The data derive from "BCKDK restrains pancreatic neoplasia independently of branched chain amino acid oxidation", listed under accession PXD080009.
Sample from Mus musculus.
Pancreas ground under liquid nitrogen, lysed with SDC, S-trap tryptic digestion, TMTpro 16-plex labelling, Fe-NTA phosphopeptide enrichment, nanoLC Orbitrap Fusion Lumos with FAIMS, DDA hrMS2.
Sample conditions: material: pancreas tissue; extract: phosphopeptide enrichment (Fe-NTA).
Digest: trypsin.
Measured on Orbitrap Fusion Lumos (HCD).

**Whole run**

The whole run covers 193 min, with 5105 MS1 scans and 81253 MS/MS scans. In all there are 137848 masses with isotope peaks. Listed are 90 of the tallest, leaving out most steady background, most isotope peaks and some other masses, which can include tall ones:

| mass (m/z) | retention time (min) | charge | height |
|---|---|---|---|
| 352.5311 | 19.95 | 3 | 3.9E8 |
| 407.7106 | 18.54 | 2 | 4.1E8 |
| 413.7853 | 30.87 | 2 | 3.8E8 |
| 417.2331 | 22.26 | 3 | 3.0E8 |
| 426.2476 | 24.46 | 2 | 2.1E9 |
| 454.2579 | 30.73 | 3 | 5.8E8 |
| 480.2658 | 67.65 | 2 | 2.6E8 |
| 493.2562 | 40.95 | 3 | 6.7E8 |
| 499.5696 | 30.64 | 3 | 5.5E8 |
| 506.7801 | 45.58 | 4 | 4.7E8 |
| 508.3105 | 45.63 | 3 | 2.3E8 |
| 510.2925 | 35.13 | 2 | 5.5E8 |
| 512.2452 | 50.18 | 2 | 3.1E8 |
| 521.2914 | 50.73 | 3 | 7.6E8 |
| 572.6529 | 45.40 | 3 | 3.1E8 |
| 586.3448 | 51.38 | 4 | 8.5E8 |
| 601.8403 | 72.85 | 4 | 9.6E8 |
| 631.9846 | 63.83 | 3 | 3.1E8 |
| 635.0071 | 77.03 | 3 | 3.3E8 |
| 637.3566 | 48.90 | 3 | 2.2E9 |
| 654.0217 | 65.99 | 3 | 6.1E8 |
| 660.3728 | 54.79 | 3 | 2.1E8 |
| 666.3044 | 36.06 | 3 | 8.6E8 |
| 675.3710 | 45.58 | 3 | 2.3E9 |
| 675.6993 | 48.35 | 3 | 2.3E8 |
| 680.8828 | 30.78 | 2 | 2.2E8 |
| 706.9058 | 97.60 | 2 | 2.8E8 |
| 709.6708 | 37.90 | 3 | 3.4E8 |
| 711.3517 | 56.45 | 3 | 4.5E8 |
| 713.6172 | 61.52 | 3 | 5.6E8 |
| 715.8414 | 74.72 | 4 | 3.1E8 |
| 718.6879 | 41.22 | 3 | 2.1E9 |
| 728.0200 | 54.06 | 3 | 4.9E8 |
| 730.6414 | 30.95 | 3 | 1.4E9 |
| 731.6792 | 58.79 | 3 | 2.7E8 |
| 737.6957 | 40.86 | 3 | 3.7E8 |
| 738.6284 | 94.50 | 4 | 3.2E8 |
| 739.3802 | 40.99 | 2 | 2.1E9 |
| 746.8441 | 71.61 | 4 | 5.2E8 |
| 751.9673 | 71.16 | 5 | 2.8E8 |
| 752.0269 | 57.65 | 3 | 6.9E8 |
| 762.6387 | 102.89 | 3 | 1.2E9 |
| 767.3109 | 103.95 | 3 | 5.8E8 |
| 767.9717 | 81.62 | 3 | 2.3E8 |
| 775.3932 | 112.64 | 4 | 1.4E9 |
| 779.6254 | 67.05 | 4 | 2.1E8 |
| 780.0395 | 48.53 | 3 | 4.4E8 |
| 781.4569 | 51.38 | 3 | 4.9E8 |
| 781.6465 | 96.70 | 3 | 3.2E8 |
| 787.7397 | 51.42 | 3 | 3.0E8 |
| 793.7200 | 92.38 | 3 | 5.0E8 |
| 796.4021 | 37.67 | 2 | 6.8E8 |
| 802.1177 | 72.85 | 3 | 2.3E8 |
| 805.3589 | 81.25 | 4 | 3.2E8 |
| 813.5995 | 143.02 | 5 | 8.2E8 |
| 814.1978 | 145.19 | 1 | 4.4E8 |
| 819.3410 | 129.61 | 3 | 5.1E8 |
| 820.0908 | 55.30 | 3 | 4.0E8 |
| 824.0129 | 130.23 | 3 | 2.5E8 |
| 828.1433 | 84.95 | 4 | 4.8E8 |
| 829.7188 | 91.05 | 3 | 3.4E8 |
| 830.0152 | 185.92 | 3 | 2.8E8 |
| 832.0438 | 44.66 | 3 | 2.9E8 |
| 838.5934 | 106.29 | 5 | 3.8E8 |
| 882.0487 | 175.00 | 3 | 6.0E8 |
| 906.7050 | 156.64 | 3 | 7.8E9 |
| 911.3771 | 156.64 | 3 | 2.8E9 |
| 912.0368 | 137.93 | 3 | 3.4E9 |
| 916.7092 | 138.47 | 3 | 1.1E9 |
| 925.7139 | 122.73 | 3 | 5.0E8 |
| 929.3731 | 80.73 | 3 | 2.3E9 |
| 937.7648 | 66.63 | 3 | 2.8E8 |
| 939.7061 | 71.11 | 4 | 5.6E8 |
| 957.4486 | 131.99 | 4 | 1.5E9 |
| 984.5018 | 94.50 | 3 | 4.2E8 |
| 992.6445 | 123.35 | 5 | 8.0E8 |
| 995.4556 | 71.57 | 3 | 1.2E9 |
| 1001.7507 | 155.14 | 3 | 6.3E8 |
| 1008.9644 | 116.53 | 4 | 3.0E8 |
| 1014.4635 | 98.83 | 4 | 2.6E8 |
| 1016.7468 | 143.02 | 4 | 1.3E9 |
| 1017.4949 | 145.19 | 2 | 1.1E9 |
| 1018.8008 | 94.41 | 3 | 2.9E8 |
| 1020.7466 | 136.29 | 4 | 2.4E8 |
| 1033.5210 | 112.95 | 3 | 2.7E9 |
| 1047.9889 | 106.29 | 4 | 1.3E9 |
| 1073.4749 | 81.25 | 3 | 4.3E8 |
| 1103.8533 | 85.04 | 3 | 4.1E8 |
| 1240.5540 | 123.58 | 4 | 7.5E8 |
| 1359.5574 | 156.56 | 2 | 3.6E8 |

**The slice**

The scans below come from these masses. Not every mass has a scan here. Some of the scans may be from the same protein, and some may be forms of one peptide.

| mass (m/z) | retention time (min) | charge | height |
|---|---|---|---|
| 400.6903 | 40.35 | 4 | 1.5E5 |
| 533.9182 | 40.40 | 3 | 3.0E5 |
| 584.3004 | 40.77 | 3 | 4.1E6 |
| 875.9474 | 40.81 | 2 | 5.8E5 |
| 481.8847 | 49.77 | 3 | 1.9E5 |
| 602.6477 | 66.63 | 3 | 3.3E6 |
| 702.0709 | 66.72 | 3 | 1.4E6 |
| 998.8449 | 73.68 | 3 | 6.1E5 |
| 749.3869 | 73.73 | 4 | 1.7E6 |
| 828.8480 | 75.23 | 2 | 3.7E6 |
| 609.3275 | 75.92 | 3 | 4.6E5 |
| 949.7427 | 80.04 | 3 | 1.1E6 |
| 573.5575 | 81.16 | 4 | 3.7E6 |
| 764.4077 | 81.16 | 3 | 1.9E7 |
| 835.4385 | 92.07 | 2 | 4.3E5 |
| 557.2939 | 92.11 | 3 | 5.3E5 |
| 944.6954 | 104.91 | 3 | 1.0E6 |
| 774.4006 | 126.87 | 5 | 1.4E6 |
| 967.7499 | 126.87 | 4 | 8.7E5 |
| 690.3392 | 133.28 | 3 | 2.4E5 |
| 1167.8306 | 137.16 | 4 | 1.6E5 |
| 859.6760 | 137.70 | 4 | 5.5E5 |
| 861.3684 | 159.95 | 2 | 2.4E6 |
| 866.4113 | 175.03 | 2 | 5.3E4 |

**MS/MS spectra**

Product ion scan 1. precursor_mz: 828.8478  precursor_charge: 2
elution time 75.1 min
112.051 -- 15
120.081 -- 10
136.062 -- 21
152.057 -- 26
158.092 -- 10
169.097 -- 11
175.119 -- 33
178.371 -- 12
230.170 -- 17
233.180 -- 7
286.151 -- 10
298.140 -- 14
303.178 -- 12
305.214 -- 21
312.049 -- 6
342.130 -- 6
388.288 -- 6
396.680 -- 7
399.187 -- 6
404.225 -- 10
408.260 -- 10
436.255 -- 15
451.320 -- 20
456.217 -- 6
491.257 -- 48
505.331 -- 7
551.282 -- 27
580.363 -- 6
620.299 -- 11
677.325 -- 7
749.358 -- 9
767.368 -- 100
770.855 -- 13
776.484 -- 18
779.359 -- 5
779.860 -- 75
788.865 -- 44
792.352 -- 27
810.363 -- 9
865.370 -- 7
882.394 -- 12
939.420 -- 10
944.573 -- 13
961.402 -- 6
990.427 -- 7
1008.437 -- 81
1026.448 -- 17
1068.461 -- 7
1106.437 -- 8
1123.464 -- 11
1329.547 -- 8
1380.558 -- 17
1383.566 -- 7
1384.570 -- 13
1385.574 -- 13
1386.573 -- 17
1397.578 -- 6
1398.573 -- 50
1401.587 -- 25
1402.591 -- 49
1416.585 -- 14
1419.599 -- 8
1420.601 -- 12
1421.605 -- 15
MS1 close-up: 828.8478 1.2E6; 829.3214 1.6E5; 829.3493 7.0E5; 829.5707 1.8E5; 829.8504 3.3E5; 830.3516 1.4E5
Shortlist:
- (tmtpro)-MDGS(ph)DFESTGAR: 0.99
Matched peaks:
imm F	120.081
y(1)-NH3	158.092
y(1)	175.119
y(3)-NH3	286.151
y(3)	303.178
whole tag	305.214
y(4)	404.225
a(1)	408.260
b(1)	436.255
y(5)	491.257
b(2)	551.282
y(6)	620.299
b(4)-H3PO4	677.325
y(7)-H2O	749.358
y(7)	767.368
precursor-H3PO4^2	779.860
b(5)-H3PO4	792.352
y(8)-NH3	865.370
y(8)	882.394
b(6)-H3PO4	939.420
y(10)-H3PO4	1008.437
b(7)-H3PO4	1068.461
y(11)-H3PO4	1123.464

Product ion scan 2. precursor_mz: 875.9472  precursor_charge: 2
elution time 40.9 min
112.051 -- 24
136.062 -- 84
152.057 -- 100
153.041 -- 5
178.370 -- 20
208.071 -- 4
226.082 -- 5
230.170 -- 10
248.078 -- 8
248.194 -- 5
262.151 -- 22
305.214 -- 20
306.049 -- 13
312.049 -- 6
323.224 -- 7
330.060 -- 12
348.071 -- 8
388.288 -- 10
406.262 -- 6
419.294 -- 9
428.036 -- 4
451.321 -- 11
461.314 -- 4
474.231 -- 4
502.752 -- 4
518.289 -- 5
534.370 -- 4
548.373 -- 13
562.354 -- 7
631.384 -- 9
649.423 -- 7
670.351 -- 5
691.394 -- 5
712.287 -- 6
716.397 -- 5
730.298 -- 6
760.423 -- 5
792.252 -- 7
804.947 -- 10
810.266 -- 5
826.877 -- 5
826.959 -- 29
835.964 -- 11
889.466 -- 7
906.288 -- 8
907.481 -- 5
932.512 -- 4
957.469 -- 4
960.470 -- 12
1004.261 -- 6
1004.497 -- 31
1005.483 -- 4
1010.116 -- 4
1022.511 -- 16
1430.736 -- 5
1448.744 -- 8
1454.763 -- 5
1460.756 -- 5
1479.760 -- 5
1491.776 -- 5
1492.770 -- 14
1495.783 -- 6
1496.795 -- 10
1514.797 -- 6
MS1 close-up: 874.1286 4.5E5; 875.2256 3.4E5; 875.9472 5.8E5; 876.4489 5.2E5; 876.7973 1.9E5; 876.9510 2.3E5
Shortlist:
- (tmtpro)-RTSEEDT(ph)PK(tmtpro): 0.90
- (tmtpro)-RTS(ph)EEDTPK(tmtpro): 0.05
Matched peaks (first sequence):
whole tag	305.214
y(1)	451.321
b(1)	461.314
b(6)-H2O^2	502.752
a(2)	534.370
y(2)	548.373
b(3)-H2O	631.384
b(4)-H2O	760.423
precursor-H3PO4^2	826.959
b(5)-H2O	889.466
b(5)	907.481
b(6)-H2O	1004.497
b(6)-NH3	1005.483
b(6)	1022.511

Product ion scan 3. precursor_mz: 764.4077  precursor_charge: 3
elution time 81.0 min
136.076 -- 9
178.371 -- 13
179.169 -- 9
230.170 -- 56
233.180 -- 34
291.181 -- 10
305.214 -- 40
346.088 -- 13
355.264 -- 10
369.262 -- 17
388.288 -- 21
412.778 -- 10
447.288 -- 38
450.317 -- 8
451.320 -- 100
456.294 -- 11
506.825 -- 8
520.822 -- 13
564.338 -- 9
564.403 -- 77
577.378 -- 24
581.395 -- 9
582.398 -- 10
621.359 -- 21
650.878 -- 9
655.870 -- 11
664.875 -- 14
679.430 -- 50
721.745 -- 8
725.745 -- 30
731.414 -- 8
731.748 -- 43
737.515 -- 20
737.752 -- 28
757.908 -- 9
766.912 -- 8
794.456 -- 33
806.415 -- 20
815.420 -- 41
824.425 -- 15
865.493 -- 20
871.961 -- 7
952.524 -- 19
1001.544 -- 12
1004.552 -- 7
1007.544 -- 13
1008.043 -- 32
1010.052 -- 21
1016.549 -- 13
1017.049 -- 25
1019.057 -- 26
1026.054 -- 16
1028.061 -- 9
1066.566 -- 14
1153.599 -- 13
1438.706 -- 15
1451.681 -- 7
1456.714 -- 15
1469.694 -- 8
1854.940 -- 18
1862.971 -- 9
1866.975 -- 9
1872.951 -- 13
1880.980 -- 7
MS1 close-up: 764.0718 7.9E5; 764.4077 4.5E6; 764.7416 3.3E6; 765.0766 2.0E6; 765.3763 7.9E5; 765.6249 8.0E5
Shortlist:
- (tmtpro)-K(tmtpro)SS(ph)FSNSADDIK(tmtpro): 0.98
Matched peaks:
whole tag	305.214
b(1)^2	369.262
b(2)^2	412.778
b(3)-H3PO4^2	447.288
y(1)	451.320
b(4)-H3PO4^2	520.822
b(5)-H3PO4^2	564.338
y(2)	564.403
b(6)-H3PO4^2	621.359
b(7)-H3PO4^2	664.875
y(3)	679.430
precursor-H3PO4^3	731.748
b(1)	737.515
b(9)-H3PO4^2	757.908
y(4)	794.456
b(10)-H3PO4^2	815.420
y(5)	865.493
b(11)-H3PO4^2	871.961
y(6)	952.524
y(7)	1066.566
y(8)	1153.599
y(11)-H3PO4	1456.714

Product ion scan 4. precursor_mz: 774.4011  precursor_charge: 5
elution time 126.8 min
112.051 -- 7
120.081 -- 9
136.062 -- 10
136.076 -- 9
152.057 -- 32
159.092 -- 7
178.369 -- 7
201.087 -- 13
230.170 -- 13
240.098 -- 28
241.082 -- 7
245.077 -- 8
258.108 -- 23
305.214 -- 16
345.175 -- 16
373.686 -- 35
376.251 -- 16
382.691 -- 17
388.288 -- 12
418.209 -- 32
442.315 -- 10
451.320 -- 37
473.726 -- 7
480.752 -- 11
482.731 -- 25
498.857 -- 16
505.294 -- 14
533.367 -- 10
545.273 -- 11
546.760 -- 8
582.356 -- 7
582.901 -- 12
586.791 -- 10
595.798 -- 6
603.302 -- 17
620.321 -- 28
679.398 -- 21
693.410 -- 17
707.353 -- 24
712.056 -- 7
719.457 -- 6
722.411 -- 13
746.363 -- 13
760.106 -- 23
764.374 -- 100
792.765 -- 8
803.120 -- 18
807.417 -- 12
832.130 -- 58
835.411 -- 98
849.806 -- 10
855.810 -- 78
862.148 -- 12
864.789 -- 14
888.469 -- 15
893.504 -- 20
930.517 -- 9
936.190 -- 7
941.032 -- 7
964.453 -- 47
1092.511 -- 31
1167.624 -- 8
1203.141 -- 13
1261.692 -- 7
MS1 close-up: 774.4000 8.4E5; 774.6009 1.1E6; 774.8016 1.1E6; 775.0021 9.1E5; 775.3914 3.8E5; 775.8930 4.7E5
Shortlist:
- (tmtpro)-AEDSGAEQLASEIEPSREESWVS(ph)IK(tmtpro)K(tmtpro): 0.98
Matched peaks:
imm W	159.092
internal AE	201.087
internal EQ-H2O	240.098
internal ED	245.077
internal EQ	258.108
whole tag	305.214
b(1)	376.251
y(2)^2	442.315
y(1)	451.320
y(3)^2	498.857
b(2)	505.294
y(4)-H3PO4^2	533.367
y(4)^2	582.356
y(5)-H3PO4^2	582.901
b(3)	620.321
b(4)	707.353
y(12)^3	712.056
y(7)-H3PO4^2	719.457
b(5)-H2O	746.363
b(5)	764.374
y(14)^3	792.765
a(6)	807.417
b(6)	835.411
y(16)^3	864.789
y(17)^3	888.469
b(7)	964.453
b(8)	1092.511

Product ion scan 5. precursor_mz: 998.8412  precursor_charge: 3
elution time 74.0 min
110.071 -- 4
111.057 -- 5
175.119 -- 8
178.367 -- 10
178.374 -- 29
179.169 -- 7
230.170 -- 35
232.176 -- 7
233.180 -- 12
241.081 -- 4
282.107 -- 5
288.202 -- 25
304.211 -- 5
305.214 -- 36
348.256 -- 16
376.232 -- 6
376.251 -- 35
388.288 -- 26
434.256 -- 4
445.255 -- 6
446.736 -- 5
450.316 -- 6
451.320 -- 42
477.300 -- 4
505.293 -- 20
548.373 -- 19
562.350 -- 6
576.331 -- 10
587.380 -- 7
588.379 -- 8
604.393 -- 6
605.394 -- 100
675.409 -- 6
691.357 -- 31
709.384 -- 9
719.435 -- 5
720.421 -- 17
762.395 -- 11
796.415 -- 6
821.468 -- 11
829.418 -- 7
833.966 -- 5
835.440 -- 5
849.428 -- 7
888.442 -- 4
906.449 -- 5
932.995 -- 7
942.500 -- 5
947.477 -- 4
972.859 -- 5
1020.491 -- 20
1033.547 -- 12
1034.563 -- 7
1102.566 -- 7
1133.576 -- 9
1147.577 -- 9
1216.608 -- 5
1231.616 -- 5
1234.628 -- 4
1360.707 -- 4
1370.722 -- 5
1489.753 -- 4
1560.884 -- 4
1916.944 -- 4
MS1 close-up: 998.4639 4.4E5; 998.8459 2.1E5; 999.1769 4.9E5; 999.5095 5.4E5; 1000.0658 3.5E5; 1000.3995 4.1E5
Shortlist:
- (tmtpro)-AEADASGNLTK(tmtpro)ES(ph)PDTNGPK(tmtpro): 0.95
Matched peaks:
whole tag	305.214
a(1)	348.256
b(1)	376.251
y(1)	451.320
a(2)	477.300
b(2)	505.293
y(2)	548.373
internal K(tmtpro)E	562.350
b(3)	576.331
y(3)-H2O	587.380
y(3)	605.394
b(4)	691.357
y(4)	719.435
b(5)	762.395
b(11)^2	833.966
b(6)	849.428
b(7)-H2O	888.442
b(7)	906.449
b(13)-H3PO4^2	932.995
b(8)	1020.491
b(9)	1133.576
b(10)-H2O	1216.608
b(10)	1234.628

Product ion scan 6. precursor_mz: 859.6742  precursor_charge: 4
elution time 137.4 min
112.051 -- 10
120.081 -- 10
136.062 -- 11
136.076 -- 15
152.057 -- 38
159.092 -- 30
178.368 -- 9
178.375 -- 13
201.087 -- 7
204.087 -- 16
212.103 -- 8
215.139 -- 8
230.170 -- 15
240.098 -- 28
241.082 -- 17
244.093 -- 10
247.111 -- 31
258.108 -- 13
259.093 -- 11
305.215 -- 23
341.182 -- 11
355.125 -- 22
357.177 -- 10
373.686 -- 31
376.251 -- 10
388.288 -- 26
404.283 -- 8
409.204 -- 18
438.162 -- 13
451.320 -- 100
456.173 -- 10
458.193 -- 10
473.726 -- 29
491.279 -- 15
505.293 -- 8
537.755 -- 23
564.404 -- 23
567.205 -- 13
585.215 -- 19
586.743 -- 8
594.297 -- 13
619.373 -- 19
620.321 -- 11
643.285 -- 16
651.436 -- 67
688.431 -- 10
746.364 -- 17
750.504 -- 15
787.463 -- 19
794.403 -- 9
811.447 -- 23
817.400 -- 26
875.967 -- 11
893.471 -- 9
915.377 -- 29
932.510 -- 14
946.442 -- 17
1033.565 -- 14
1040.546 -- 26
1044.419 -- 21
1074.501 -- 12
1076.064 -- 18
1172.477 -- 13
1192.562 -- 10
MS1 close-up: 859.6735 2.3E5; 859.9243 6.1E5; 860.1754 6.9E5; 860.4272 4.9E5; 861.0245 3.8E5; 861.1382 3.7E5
Against scan 4, the neutral mass is about 432.30 Da lighter. Shared peaks include that scan's b(1), b(2), b(3) and y(1).
Shortlist:
- (tmtpro)-AEDS(ph)GAEQLASEIEPSREESWVSIK(tmtpro): 0.99
Matched peaks:
imm W	159.092
internal AE	201.087
internal EQ-H2O	240.098
internal EE-H2O	241.082
internal EQ	258.108
internal EE	259.093
whole tag	305.215
b(1)	376.251
y(1)	451.320
b(2)	505.293
y(2)	564.404
b(3)	620.321
y(3)	651.436
b(5)-H3PO4	746.364
y(4)	750.504
y(11)^2	811.447
b(6)-H3PO4	817.400
y(12)^2	875.967
b(6)	915.377
y(13)^2	932.510
b(7)-H3PO4	946.442
y(15)^2	1040.546
b(7)	1044.419
b(8)-H3PO4	1074.501
y(16)^2	1076.064
b(8)	1172.477

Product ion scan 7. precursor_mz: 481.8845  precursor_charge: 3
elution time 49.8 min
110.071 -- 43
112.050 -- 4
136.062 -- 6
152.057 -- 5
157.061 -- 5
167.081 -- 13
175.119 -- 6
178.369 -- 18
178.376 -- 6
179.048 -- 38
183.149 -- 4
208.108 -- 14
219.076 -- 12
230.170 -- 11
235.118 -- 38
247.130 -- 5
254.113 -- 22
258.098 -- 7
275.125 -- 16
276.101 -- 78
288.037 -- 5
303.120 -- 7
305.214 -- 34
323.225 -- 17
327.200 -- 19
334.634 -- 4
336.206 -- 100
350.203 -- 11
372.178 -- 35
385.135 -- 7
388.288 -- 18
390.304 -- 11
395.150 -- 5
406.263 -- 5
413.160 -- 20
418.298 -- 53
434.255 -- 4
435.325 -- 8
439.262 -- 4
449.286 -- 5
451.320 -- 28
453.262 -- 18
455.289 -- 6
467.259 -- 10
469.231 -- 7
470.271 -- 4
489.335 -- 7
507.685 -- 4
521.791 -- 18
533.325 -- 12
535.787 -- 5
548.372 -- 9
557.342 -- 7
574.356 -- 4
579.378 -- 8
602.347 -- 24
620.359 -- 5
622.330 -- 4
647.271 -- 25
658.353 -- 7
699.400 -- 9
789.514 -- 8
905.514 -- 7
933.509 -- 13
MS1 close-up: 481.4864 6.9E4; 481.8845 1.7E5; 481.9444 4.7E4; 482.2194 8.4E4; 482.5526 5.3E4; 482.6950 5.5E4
Shortlist:
- (tmtpro)-LDS(ph)PPHHPC(cam): 0.99
Matched peaks:
imm H	110.071
y(1)	179.048
y(2)	276.101
whole tag	305.214
internal PHH	372.178
a(1)	390.304
y(3)-H2O	395.150
y(3)	413.160
b(1)	418.298
b(6)-H3PO4^2	467.259
internal PPHH	469.231
b(2)	533.325
b(7)-H3PO4^2	535.787
b(3)-H3PO4	602.347
y(5)	647.271
b(4)-H3PO4	699.400
b(6)-H3PO4	933.509

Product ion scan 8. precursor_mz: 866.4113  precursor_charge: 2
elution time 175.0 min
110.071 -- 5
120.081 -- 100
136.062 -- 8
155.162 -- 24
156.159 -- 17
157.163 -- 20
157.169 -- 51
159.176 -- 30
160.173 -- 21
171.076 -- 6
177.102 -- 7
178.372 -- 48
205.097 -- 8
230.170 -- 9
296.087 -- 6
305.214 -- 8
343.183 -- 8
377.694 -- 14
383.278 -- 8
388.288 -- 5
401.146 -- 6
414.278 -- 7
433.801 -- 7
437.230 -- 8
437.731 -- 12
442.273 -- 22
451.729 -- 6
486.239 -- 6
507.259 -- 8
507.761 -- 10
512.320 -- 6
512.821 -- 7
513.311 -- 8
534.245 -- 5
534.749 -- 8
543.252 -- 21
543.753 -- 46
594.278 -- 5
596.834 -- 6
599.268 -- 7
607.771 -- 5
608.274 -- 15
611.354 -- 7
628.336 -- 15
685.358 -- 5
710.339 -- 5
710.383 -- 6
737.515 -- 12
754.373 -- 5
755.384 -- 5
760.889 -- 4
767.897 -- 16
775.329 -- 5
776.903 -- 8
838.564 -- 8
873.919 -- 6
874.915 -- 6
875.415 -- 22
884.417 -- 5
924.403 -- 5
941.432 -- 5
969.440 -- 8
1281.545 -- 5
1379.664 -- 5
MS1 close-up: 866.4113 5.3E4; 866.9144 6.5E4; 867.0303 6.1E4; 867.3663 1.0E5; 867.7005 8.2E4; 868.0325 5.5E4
Shortlist: no reliable match

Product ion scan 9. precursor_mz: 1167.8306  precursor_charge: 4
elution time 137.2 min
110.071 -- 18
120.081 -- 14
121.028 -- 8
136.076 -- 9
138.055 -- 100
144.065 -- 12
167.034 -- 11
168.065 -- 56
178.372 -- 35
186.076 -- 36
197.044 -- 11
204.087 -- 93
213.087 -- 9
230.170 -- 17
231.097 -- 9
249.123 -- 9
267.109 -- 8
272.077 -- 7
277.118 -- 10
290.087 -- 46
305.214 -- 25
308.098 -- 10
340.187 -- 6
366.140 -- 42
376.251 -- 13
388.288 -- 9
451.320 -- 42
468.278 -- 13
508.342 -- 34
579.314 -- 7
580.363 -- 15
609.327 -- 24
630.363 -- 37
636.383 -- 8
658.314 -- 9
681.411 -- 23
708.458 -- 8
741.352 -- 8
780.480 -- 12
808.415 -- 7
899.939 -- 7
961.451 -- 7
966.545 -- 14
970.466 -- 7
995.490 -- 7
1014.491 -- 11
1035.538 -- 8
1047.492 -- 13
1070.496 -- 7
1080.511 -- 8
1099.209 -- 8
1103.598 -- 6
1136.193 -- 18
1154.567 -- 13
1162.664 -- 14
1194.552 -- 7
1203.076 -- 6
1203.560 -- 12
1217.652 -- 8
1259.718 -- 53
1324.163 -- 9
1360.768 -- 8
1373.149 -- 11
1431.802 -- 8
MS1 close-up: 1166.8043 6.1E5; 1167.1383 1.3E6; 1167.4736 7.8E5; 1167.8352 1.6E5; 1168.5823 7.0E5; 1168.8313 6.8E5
Shortlist:
- (tmtpro)-AVTS(ph)AEERSPSWISASMTEPLEHAEGVATPPVGEVTEK(tmtpro): 0.45
- (tmtpro)-AVT(ph)SAEERSPSWISASMTEPLEHAEGVATPPVGEVTEK(tmtpro): 0.40
- (tmtpro)-AVTSAEERS(ph)PSWISASMTEPLEHAEGVATPPVGEVTEK(tmtpro): 0.05
Matched peaks (first sequence):
imm H	110.071
whole tag	305.214
internal EPL	340.187
b(1)	376.251
y(1)	451.320
internal PPVGEV	579.314
y(2)	580.363
b(9)-H3PO4^2	609.327
y(9)^2	630.363
b(9)^2	658.314
y(3)	681.411
b(11)-H2O^2	741.352
y(4)	780.480
b(13)^2	899.939
y(6)	966.545
b(15)-NH3^2	970.466
y(8)	1162.664
b(19)-NH3^2	1194.552
b(9)-H3PO4	1217.652
y(9)	1259.718
y(10)	1360.768
y(11)	1431.802

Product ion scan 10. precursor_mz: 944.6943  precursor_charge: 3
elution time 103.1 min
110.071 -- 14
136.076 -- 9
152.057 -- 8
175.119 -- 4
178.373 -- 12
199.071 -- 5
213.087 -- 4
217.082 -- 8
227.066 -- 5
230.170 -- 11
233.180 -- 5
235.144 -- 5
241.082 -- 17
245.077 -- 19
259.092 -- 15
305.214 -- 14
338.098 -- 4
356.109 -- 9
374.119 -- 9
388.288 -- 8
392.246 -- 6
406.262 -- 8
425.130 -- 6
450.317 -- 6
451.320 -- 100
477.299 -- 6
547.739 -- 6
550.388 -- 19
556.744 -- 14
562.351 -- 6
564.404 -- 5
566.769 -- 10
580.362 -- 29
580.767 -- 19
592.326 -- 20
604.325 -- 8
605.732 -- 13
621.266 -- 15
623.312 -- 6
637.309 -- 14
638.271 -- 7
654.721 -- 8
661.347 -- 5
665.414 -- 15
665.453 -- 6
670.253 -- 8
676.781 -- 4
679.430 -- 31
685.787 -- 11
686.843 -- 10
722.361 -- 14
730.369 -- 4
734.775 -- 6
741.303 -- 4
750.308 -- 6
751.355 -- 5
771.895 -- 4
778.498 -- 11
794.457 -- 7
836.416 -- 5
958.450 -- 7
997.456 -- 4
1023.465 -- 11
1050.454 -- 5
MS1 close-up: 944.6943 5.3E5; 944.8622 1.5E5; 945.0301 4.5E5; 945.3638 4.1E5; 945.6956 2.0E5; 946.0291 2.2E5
Shortlist:
- (tmtpro)-TADS(ph)S(ph)S(ph)S(ph)EDEEEYVVEK(tmtpro): 0.55
- (tmtpro)-TADS(ph)S(ph)S(ph)SEDEEEY(ph)VVEK(tmtpro): 0.15
- (tmtpro)-TADS(ph)S(ph)SS(ph)EDEEEY(ph)VVEK(tmtpro): 0.10
- (tmtpro)-TADS(ph)SS(ph)S(ph)EDEEEY(ph)VVEK(tmtpro): 0.10
Matched peaks (first sequence):
imm Y	136.076
whole tag	305.214
internal EDE-H2O	356.109
internal EDE	374.119
b(1)	406.262
y(1)	451.320
b(2)	477.299
y(2)-H2O	562.351
y(2)	580.362
b(3)	592.326
b(4)-H3PO4	661.347
y(3)	679.430
y(9)^2	722.361
y(4)	778.498

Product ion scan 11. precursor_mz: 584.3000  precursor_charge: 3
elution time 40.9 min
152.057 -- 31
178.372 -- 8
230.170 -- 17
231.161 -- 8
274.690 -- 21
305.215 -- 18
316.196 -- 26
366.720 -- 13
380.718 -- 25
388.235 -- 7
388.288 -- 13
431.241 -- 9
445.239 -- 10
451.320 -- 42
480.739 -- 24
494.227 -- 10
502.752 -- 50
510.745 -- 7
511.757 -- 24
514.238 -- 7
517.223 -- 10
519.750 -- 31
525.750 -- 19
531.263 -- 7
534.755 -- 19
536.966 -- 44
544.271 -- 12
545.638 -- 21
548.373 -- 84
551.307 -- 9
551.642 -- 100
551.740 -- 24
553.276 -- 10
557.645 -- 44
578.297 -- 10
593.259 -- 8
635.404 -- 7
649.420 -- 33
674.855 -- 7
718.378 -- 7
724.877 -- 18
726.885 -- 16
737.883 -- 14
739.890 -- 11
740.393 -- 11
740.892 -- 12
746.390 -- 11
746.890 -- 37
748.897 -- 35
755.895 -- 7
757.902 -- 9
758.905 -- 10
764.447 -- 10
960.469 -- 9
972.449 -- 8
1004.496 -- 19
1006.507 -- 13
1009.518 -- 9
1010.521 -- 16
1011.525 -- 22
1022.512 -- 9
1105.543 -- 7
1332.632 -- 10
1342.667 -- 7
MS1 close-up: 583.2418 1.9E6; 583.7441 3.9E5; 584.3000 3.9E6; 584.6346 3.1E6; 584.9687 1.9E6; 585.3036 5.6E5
Shortlist:
- (tmtpro)-RTS(ph)EEDTPK(tmtpro): 0.85
- (tmtpro)-RT(ph)SEEDTPK(tmtpro): 0.15
Matched peaks (first sequence):
b(1)^2	231.161
y(2)^2	274.690
whole tag	305.215
b(3)-H3PO4^2	316.196
b(4)-H3PO4^2	380.718
b(5)-H3PO4^2	445.239
y(1)	451.320
b(5)^2	494.227
b(6)-H3PO4^2	502.752
y(2)	548.373
precursor-H3PO4^3	551.642
b(6)^2	551.740
b(7)-H3PO4^2	553.276
precursor-H2O^3	578.297
b(7)-H2O^2	593.259
y(3)	649.420
y(4)	764.447
b(6)-H3PO4	1004.496
b(7)-H3PO4	1105.543

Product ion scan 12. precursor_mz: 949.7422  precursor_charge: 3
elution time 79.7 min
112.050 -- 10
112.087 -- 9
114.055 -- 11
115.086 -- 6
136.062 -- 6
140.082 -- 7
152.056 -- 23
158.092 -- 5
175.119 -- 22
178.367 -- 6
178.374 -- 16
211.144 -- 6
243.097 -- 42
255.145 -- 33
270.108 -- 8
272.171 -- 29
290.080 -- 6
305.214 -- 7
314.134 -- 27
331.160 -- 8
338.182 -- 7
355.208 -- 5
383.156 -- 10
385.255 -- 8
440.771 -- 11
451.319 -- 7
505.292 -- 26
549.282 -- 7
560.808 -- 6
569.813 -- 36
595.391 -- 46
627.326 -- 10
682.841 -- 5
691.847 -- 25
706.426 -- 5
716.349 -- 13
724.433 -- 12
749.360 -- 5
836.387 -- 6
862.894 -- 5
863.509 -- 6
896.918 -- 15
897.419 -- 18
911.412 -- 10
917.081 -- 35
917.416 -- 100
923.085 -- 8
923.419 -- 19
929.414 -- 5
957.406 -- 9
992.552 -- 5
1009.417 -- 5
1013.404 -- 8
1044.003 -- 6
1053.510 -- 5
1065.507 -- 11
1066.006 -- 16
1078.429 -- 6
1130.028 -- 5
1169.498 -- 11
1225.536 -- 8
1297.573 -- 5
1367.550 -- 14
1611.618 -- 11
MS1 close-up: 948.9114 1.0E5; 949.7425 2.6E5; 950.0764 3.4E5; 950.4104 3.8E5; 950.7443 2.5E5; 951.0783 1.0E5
Shortlist:
- (ac)-AEAC(cam)EPTRPS(ph)EDEDEEREPLLPR: 0.99
Matched peaks:
imm R-NH3	112.087
b(1)	114.055
y(1)-NH3	158.092
y(1)	175.119
internal PL	211.144
b(2)	243.097
y(2)-NH3	255.145
y(2)	272.171
internal C(cam)E	290.080
b(3)	314.134
internal PTR	355.208
y(3)	385.255
y(7)^2	440.771
y(8)^2	505.292
y(9)-H2O^2	560.808
y(9)^2	569.813
y(5)	595.391
y(10)^2	627.326
y(11)-H2O^2	682.841
y(11)^2	691.847
y(6)-H2O	706.426
y(6)	724.433
y(12)^2	749.360
y(7)-NH3	863.509
y(15)-H3PO4^2	896.918
y(15)-H3PO4^2 isotope	897.419
precursor-H3PO4^3	917.081
precursor-H3PO4^3 isotope	917.416
a(8)	929.414
b(8)	957.406
y(8)-NH3	992.552
b(17)-H3PO4^2	1013.404
b(12)-H3PO4	1367.550
b(14)-H3PO4	1611.618

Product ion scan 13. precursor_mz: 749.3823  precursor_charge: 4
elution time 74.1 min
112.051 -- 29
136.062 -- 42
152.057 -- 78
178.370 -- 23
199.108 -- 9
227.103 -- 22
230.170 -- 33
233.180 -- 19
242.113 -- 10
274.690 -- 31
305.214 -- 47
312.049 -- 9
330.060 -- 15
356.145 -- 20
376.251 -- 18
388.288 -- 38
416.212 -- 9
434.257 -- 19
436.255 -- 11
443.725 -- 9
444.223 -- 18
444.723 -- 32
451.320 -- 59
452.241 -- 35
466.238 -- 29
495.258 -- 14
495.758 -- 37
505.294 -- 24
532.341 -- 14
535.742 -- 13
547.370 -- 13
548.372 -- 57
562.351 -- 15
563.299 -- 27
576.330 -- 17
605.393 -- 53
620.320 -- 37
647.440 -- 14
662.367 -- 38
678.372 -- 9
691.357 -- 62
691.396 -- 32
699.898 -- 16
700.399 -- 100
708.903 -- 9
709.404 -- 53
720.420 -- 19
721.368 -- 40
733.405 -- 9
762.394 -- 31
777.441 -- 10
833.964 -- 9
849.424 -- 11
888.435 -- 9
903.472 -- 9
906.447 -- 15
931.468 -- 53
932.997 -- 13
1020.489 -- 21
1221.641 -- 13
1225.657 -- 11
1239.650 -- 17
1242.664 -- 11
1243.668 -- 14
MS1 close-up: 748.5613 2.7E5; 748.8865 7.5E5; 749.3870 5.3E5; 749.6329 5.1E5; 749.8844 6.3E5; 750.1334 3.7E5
The same neutral mass as scan 5, in a different charge state and at about the same time. Shared peaks include that scan's b(5), b(6), b(7), b(8), b(11)^2, y(1), y(2) and y(3).
Shortlist:
- (tmtpro)-AEADASGNLTK(tmtpro)ES(ph)PDTNGPK(tmtpro): 0.90
Matched peaks:
y(2)^2	274.690
whole tag	305.214
b(1)	376.251
y(1)	451.320
b(2)	505.294
y(2)	548.372
b(3)	576.330
y(3)	605.393
internal LTK(tmtpro)	647.440
b(4)	691.357
b(5)	762.394
b(11)^2	833.964
b(6)	849.424
b(7)-H2O	888.435
b(7)	906.447
b(13)-H3PO4^2	932.997
b(8)	1020.489

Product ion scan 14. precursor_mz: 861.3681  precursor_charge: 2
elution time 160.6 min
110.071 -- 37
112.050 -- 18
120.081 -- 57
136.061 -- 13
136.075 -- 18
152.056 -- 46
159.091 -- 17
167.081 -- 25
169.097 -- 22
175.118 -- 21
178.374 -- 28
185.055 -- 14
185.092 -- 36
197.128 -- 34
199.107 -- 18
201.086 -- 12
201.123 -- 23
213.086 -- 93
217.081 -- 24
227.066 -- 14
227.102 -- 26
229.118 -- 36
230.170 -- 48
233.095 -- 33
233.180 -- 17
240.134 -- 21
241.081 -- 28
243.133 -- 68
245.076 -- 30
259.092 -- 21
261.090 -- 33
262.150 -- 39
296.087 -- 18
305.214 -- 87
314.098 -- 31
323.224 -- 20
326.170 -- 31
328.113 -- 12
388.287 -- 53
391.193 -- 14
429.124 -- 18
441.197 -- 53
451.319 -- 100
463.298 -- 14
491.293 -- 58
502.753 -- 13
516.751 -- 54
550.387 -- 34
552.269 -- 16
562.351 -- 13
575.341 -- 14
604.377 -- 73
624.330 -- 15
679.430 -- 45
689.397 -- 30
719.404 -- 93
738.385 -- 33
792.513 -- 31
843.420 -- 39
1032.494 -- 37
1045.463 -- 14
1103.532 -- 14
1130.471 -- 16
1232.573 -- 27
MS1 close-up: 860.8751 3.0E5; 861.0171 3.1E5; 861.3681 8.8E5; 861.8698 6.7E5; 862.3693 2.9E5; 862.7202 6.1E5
Shortlist:
- (tmtpro)-WLDES(ph)DAEMEL: 0.99
Matched peaks:
imm W	159.091
y(2)-H2O	243.133
whole tag	305.214
a(1)	463.298
b(1)	491.293
b(2)	604.377
b(3)	719.404
b(6)-H3PO4	1032.494
b(7)-H3PO4	1103.532
b(6)	1130.471
b(8)-H3PO4	1232.573

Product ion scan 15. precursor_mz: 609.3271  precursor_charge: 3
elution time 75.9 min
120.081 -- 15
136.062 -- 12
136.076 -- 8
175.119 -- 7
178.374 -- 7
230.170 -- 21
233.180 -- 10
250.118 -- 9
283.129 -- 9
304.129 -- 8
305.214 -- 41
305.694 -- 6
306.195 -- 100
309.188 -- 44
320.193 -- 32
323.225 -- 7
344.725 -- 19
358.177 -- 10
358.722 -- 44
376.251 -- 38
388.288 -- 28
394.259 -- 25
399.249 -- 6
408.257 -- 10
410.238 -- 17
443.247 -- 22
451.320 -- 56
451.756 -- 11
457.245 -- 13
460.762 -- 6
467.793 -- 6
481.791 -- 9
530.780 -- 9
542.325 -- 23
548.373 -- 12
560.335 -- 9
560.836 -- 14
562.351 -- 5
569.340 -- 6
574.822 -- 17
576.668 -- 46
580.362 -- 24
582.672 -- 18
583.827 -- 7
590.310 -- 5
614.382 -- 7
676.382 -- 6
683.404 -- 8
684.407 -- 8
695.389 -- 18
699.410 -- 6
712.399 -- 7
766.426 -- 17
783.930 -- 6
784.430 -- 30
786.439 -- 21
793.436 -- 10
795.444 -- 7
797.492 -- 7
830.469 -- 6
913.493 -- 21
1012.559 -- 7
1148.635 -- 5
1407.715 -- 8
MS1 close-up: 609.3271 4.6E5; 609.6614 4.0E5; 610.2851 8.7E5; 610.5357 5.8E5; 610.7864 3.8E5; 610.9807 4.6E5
Shortlist:
- (tmtpro)-RSS(ph)VVFADEK(tmtpro): 0.85
- (tmtpro)-RS(ph)SVVFADEK(tmtpro): 0.15
Matched peaks (first sequence):
imm F	120.081
whole tag	305.214
b(3)-H3PO4^2	309.188
b(3)^2	358.177
b(4)-H3PO4^2	358.722
b(5)-H3PO4^2	408.257
y(1)	451.320
b(5)^2	457.245
b(6)-H3PO4^2	481.791
b(6)^2	530.780
y(2)-H2O	562.351
b(8)-H3PO4^2	574.822
precursor-H3PO4^3	576.668
y(2)	580.362
y(3)	695.389
y(4)	766.426
precursor^2	913.493
y(6)	1012.559
b(8)-H3PO4	1148.635

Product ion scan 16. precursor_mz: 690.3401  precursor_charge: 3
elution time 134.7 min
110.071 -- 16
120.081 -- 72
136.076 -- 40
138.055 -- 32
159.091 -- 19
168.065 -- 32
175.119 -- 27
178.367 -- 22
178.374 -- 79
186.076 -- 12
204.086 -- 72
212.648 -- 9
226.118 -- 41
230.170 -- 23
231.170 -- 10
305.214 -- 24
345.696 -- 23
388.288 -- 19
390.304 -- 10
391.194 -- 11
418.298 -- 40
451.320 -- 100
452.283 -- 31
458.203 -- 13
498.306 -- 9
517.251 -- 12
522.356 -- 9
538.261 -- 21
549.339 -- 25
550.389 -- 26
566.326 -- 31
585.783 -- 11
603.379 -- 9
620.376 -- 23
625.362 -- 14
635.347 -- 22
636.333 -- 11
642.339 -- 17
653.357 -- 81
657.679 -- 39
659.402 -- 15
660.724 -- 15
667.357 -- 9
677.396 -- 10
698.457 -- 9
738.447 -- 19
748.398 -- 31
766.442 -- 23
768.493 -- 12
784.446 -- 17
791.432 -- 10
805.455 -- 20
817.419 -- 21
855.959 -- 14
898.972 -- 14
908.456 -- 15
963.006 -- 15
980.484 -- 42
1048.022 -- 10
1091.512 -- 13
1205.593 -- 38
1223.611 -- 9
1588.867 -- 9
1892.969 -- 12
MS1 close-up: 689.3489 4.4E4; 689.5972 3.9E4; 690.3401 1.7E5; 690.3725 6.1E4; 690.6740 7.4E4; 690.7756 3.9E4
Shortlist:
- (tmtpro)-FNSLPQYS(ph)PITFDR: 0.99
Matched peaks:
imm F	120.081
imm Y	136.076
y(1)	175.119
whole tag	305.214
b(1)	452.283
y(7)^2	458.203
y(4)	538.261
b(2)	566.326
a(3)	625.362
b(3)-H2O	635.347
b(3)-NH3	636.333
b(3)	653.357
precursor-H3PO4^3	657.679
a(4)	738.447
y(6)	748.398
b(4)	766.442
y(7)-H3PO4	817.419
y(8)-H3PO4	980.484
y(10)-H3PO4	1205.593

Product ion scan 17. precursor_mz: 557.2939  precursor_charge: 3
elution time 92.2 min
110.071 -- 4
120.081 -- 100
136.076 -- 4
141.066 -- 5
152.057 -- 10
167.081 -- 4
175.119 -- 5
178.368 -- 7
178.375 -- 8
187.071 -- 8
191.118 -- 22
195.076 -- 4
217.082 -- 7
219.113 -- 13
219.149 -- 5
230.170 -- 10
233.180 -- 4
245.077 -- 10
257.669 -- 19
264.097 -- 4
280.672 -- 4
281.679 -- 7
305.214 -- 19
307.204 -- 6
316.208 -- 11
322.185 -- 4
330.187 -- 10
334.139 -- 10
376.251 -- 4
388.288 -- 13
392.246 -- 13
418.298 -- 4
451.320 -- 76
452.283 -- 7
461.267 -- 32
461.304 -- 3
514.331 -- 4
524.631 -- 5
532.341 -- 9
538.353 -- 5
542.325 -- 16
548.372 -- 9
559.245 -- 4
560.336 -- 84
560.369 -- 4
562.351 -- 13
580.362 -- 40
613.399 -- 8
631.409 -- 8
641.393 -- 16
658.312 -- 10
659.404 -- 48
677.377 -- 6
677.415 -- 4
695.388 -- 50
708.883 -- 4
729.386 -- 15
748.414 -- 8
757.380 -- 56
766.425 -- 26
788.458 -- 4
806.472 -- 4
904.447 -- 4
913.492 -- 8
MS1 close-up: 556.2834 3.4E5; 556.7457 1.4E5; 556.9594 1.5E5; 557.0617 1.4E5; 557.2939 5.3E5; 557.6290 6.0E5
Relative to scan 15, the neutral mass is about 156.10 Da lighter. Shared peaks include scan 15's y(1), y(2), y(3) and y(4).
Shortlist:
- (tmtpro)-SS(ph)VVFADEK(tmtpro): 0.98
Matched peaks:
imm F	120.081
internal AD	187.071
internal FA-CO	191.118
internal DE-CO	217.082
internal FA	219.113
internal DE	245.077
y(2)-H2O^2	281.679
whole tag	305.214
internal FAD	334.139
b(1)	392.246
y(1)	451.320
b(2)-H3PO4	461.267
precursor-H3PO4^3	524.631
b(2)	559.245
b(3)-H3PO4	560.336
y(2)-H2O	562.351
y(2)	580.362
b(3)	658.312
b(4)-H3PO4	659.404
y(3)-H2O	677.377
y(3)	695.388
a(4)	729.386
y(4)-H2O	748.414
b(4)	757.380
y(4)	766.425
b(5)-H3PO4	806.472
b(5)	904.447
y(5)	913.492

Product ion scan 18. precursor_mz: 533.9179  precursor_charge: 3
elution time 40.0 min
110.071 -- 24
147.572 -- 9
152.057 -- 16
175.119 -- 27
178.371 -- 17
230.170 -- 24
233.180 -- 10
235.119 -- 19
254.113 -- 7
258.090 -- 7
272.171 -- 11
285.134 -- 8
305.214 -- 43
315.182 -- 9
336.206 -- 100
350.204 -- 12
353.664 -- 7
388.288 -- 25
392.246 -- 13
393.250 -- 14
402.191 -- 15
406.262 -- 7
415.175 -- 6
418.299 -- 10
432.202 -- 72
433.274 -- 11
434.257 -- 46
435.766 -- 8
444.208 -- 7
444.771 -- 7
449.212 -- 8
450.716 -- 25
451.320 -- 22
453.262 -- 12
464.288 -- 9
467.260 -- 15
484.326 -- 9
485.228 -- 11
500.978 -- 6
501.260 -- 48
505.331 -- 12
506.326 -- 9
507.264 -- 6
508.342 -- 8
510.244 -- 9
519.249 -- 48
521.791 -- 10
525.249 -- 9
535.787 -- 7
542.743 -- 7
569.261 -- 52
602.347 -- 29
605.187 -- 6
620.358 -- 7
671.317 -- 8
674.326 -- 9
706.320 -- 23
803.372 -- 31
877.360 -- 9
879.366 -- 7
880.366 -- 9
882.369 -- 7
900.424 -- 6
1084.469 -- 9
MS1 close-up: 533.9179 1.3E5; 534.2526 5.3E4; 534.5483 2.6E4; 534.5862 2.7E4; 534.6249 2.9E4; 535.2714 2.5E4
Relative to scan 7, the neutral mass is about 156.10 Da heavier. The peaks in common include that scan's b(1). Moved by the same mass: that scan's y(2) to 432.202 (y(3) here), y(3) to 569.261 (y(4) here), y(5) to 803.372 (y(6) here).
Shortlist:
- (tmtpro)-LDS(ph)PPHHPC(cam)R: 0.99
Matched peaks:
imm H	110.071
y(1)	175.119
internal PH	235.119
internal PC(cam)	258.090
y(4)^2	285.134
whole tag	305.214
y(5)^2	353.664
y(6)^2	402.191
y(3)-NH3	415.175
b(1)	418.299
y(3)	432.202
y(7)^2	450.716
b(6)-H3PO4^2	467.260
y(8)-H3PO4^2	485.228
precursor-H3PO4^3	501.260
a(2)	505.331
b(7)-H3PO4^2	535.787
y(9)-H3PO4^2	542.743
y(4)	569.261
b(3)-H3PO4	602.347
y(5)	706.320
y(6)	803.372
y(7)	900.424
y(9)-H3PO4	1084.469

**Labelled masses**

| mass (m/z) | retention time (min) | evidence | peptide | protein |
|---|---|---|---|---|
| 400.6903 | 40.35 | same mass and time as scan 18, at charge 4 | (tmtpro)-LDS(ph)PPHHPC(cam)R | Bspry |
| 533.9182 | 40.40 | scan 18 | (tmtpro)-LDS(ph)PPHHPC(cam)R | Bspry |
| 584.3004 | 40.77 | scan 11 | (tmtpro)-RTS(ph)EEDTPK(tmtpro) (site uncertain) | Ing5 |
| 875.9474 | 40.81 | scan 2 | (tmtpro)-RTSEEDT(ph)PK(tmtpro) (site uncertain) | Ing5 |
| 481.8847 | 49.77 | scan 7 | (tmtpro)-LDS(ph)PPHHPC(cam) | Bspry |
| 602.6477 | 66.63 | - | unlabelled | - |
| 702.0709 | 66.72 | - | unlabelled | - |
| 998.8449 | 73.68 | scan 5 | (tmtpro)-AEADASGNLTK(tmtpro)ES(ph)PDTNGPK(tmtpro) | Akap12 |
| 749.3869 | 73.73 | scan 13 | (tmtpro)-AEADASGNLTK(tmtpro)ES(ph)PDTNGPK(tmtpro) | Akap12 |
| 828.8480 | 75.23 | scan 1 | (tmtpro)-MDGS(ph)DFESTGAR | Ing5 |
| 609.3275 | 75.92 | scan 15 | (tmtpro)-RSS(ph)VVFADEK(tmtpro) (site uncertain) | Dock2 |
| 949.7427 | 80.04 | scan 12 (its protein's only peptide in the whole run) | (ac)-AEAC(cam)EPTRPS(ph)EDEDEEREPLLPR | Pi4k2b (rests on one peptide) |
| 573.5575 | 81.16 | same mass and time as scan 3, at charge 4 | (tmtpro)-K(tmtpro)SS(ph)FSNSADDIK(tmtpro) | Cbx5 |
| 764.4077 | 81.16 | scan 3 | (tmtpro)-K(tmtpro)SS(ph)FSNSADDIK(tmtpro) | Cbx5 |
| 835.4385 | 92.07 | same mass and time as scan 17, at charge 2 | (tmtpro)-SS(ph)VVFADEK(tmtpro) | Dock2 |
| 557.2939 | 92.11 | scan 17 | (tmtpro)-SS(ph)VVFADEK(tmtpro) | Dock2 |
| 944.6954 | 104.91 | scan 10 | (tmtpro)-TADS(ph)S(ph)S(ph)S(ph)EDEEEYVVEK(tmtpro) (site uncertain) | Cbx5 |
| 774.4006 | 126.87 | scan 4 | (tmtpro)-AEDSGAEQLASEIEPSREESWVS(ph)IK(tmtpro)K(tmtpro) | Akap12 |
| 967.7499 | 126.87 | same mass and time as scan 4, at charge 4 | (tmtpro)-AEDSGAEQLASEIEPSREESWVS(ph)IK(tmtpro)K(tmtpro) | Akap12 |
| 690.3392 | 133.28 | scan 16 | (tmtpro)-FNSLPQYS(ph)PITFDR | Bbx |
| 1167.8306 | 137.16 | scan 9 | (tmtpro)-AVTS(ph)AEERSPSWISASMTEPLEHAEGVATPPVGEVTEK(tmtpro) (site uncertain) | Akap12 |
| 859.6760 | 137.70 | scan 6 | (tmtpro)-AEDS(ph)GAEQLASEIEPSREESWVSIK(tmtpro) | Akap12 |
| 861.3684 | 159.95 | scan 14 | (tmtpro)-WLDES(ph)DAEMEL | Hacd3 |
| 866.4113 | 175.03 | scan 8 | unlabelled | - |

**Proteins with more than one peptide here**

- Scans 1, 2 and 11: 2 peptides of Inhibitor of growth protein 5 (Ing5, Q9D8Y8). These scans cover residues 115-126 and 146-154 of its 240 residues.
- Scans 3 and 10: 2 peptides of Chromobox protein homolog 5 (Cbx5, Q61686). These scans cover residues 8-24 and 91-102 of its 191 residues.
- Scans 4, 5, 6, 9 and 13: 4 peptides of A-kinase anchor protein 12 (Akap12, Q9WTQ5). These scans cover residues 764-789, 882-919 and 1633-1652 of its 1684 residues.
- Scans 7 and 18: 2 peptides of B box and SPRY domain-containing protein (Bspry, Q80YW5). These scans cover residues 458-467 of its 473 residues.
- Scans 15 and 17: 2 peptides of Dedicator of cytokinesis protein 2 (Dock2, Q8C3J5). These scans cover residues 1702-1711 of its 1828 residues.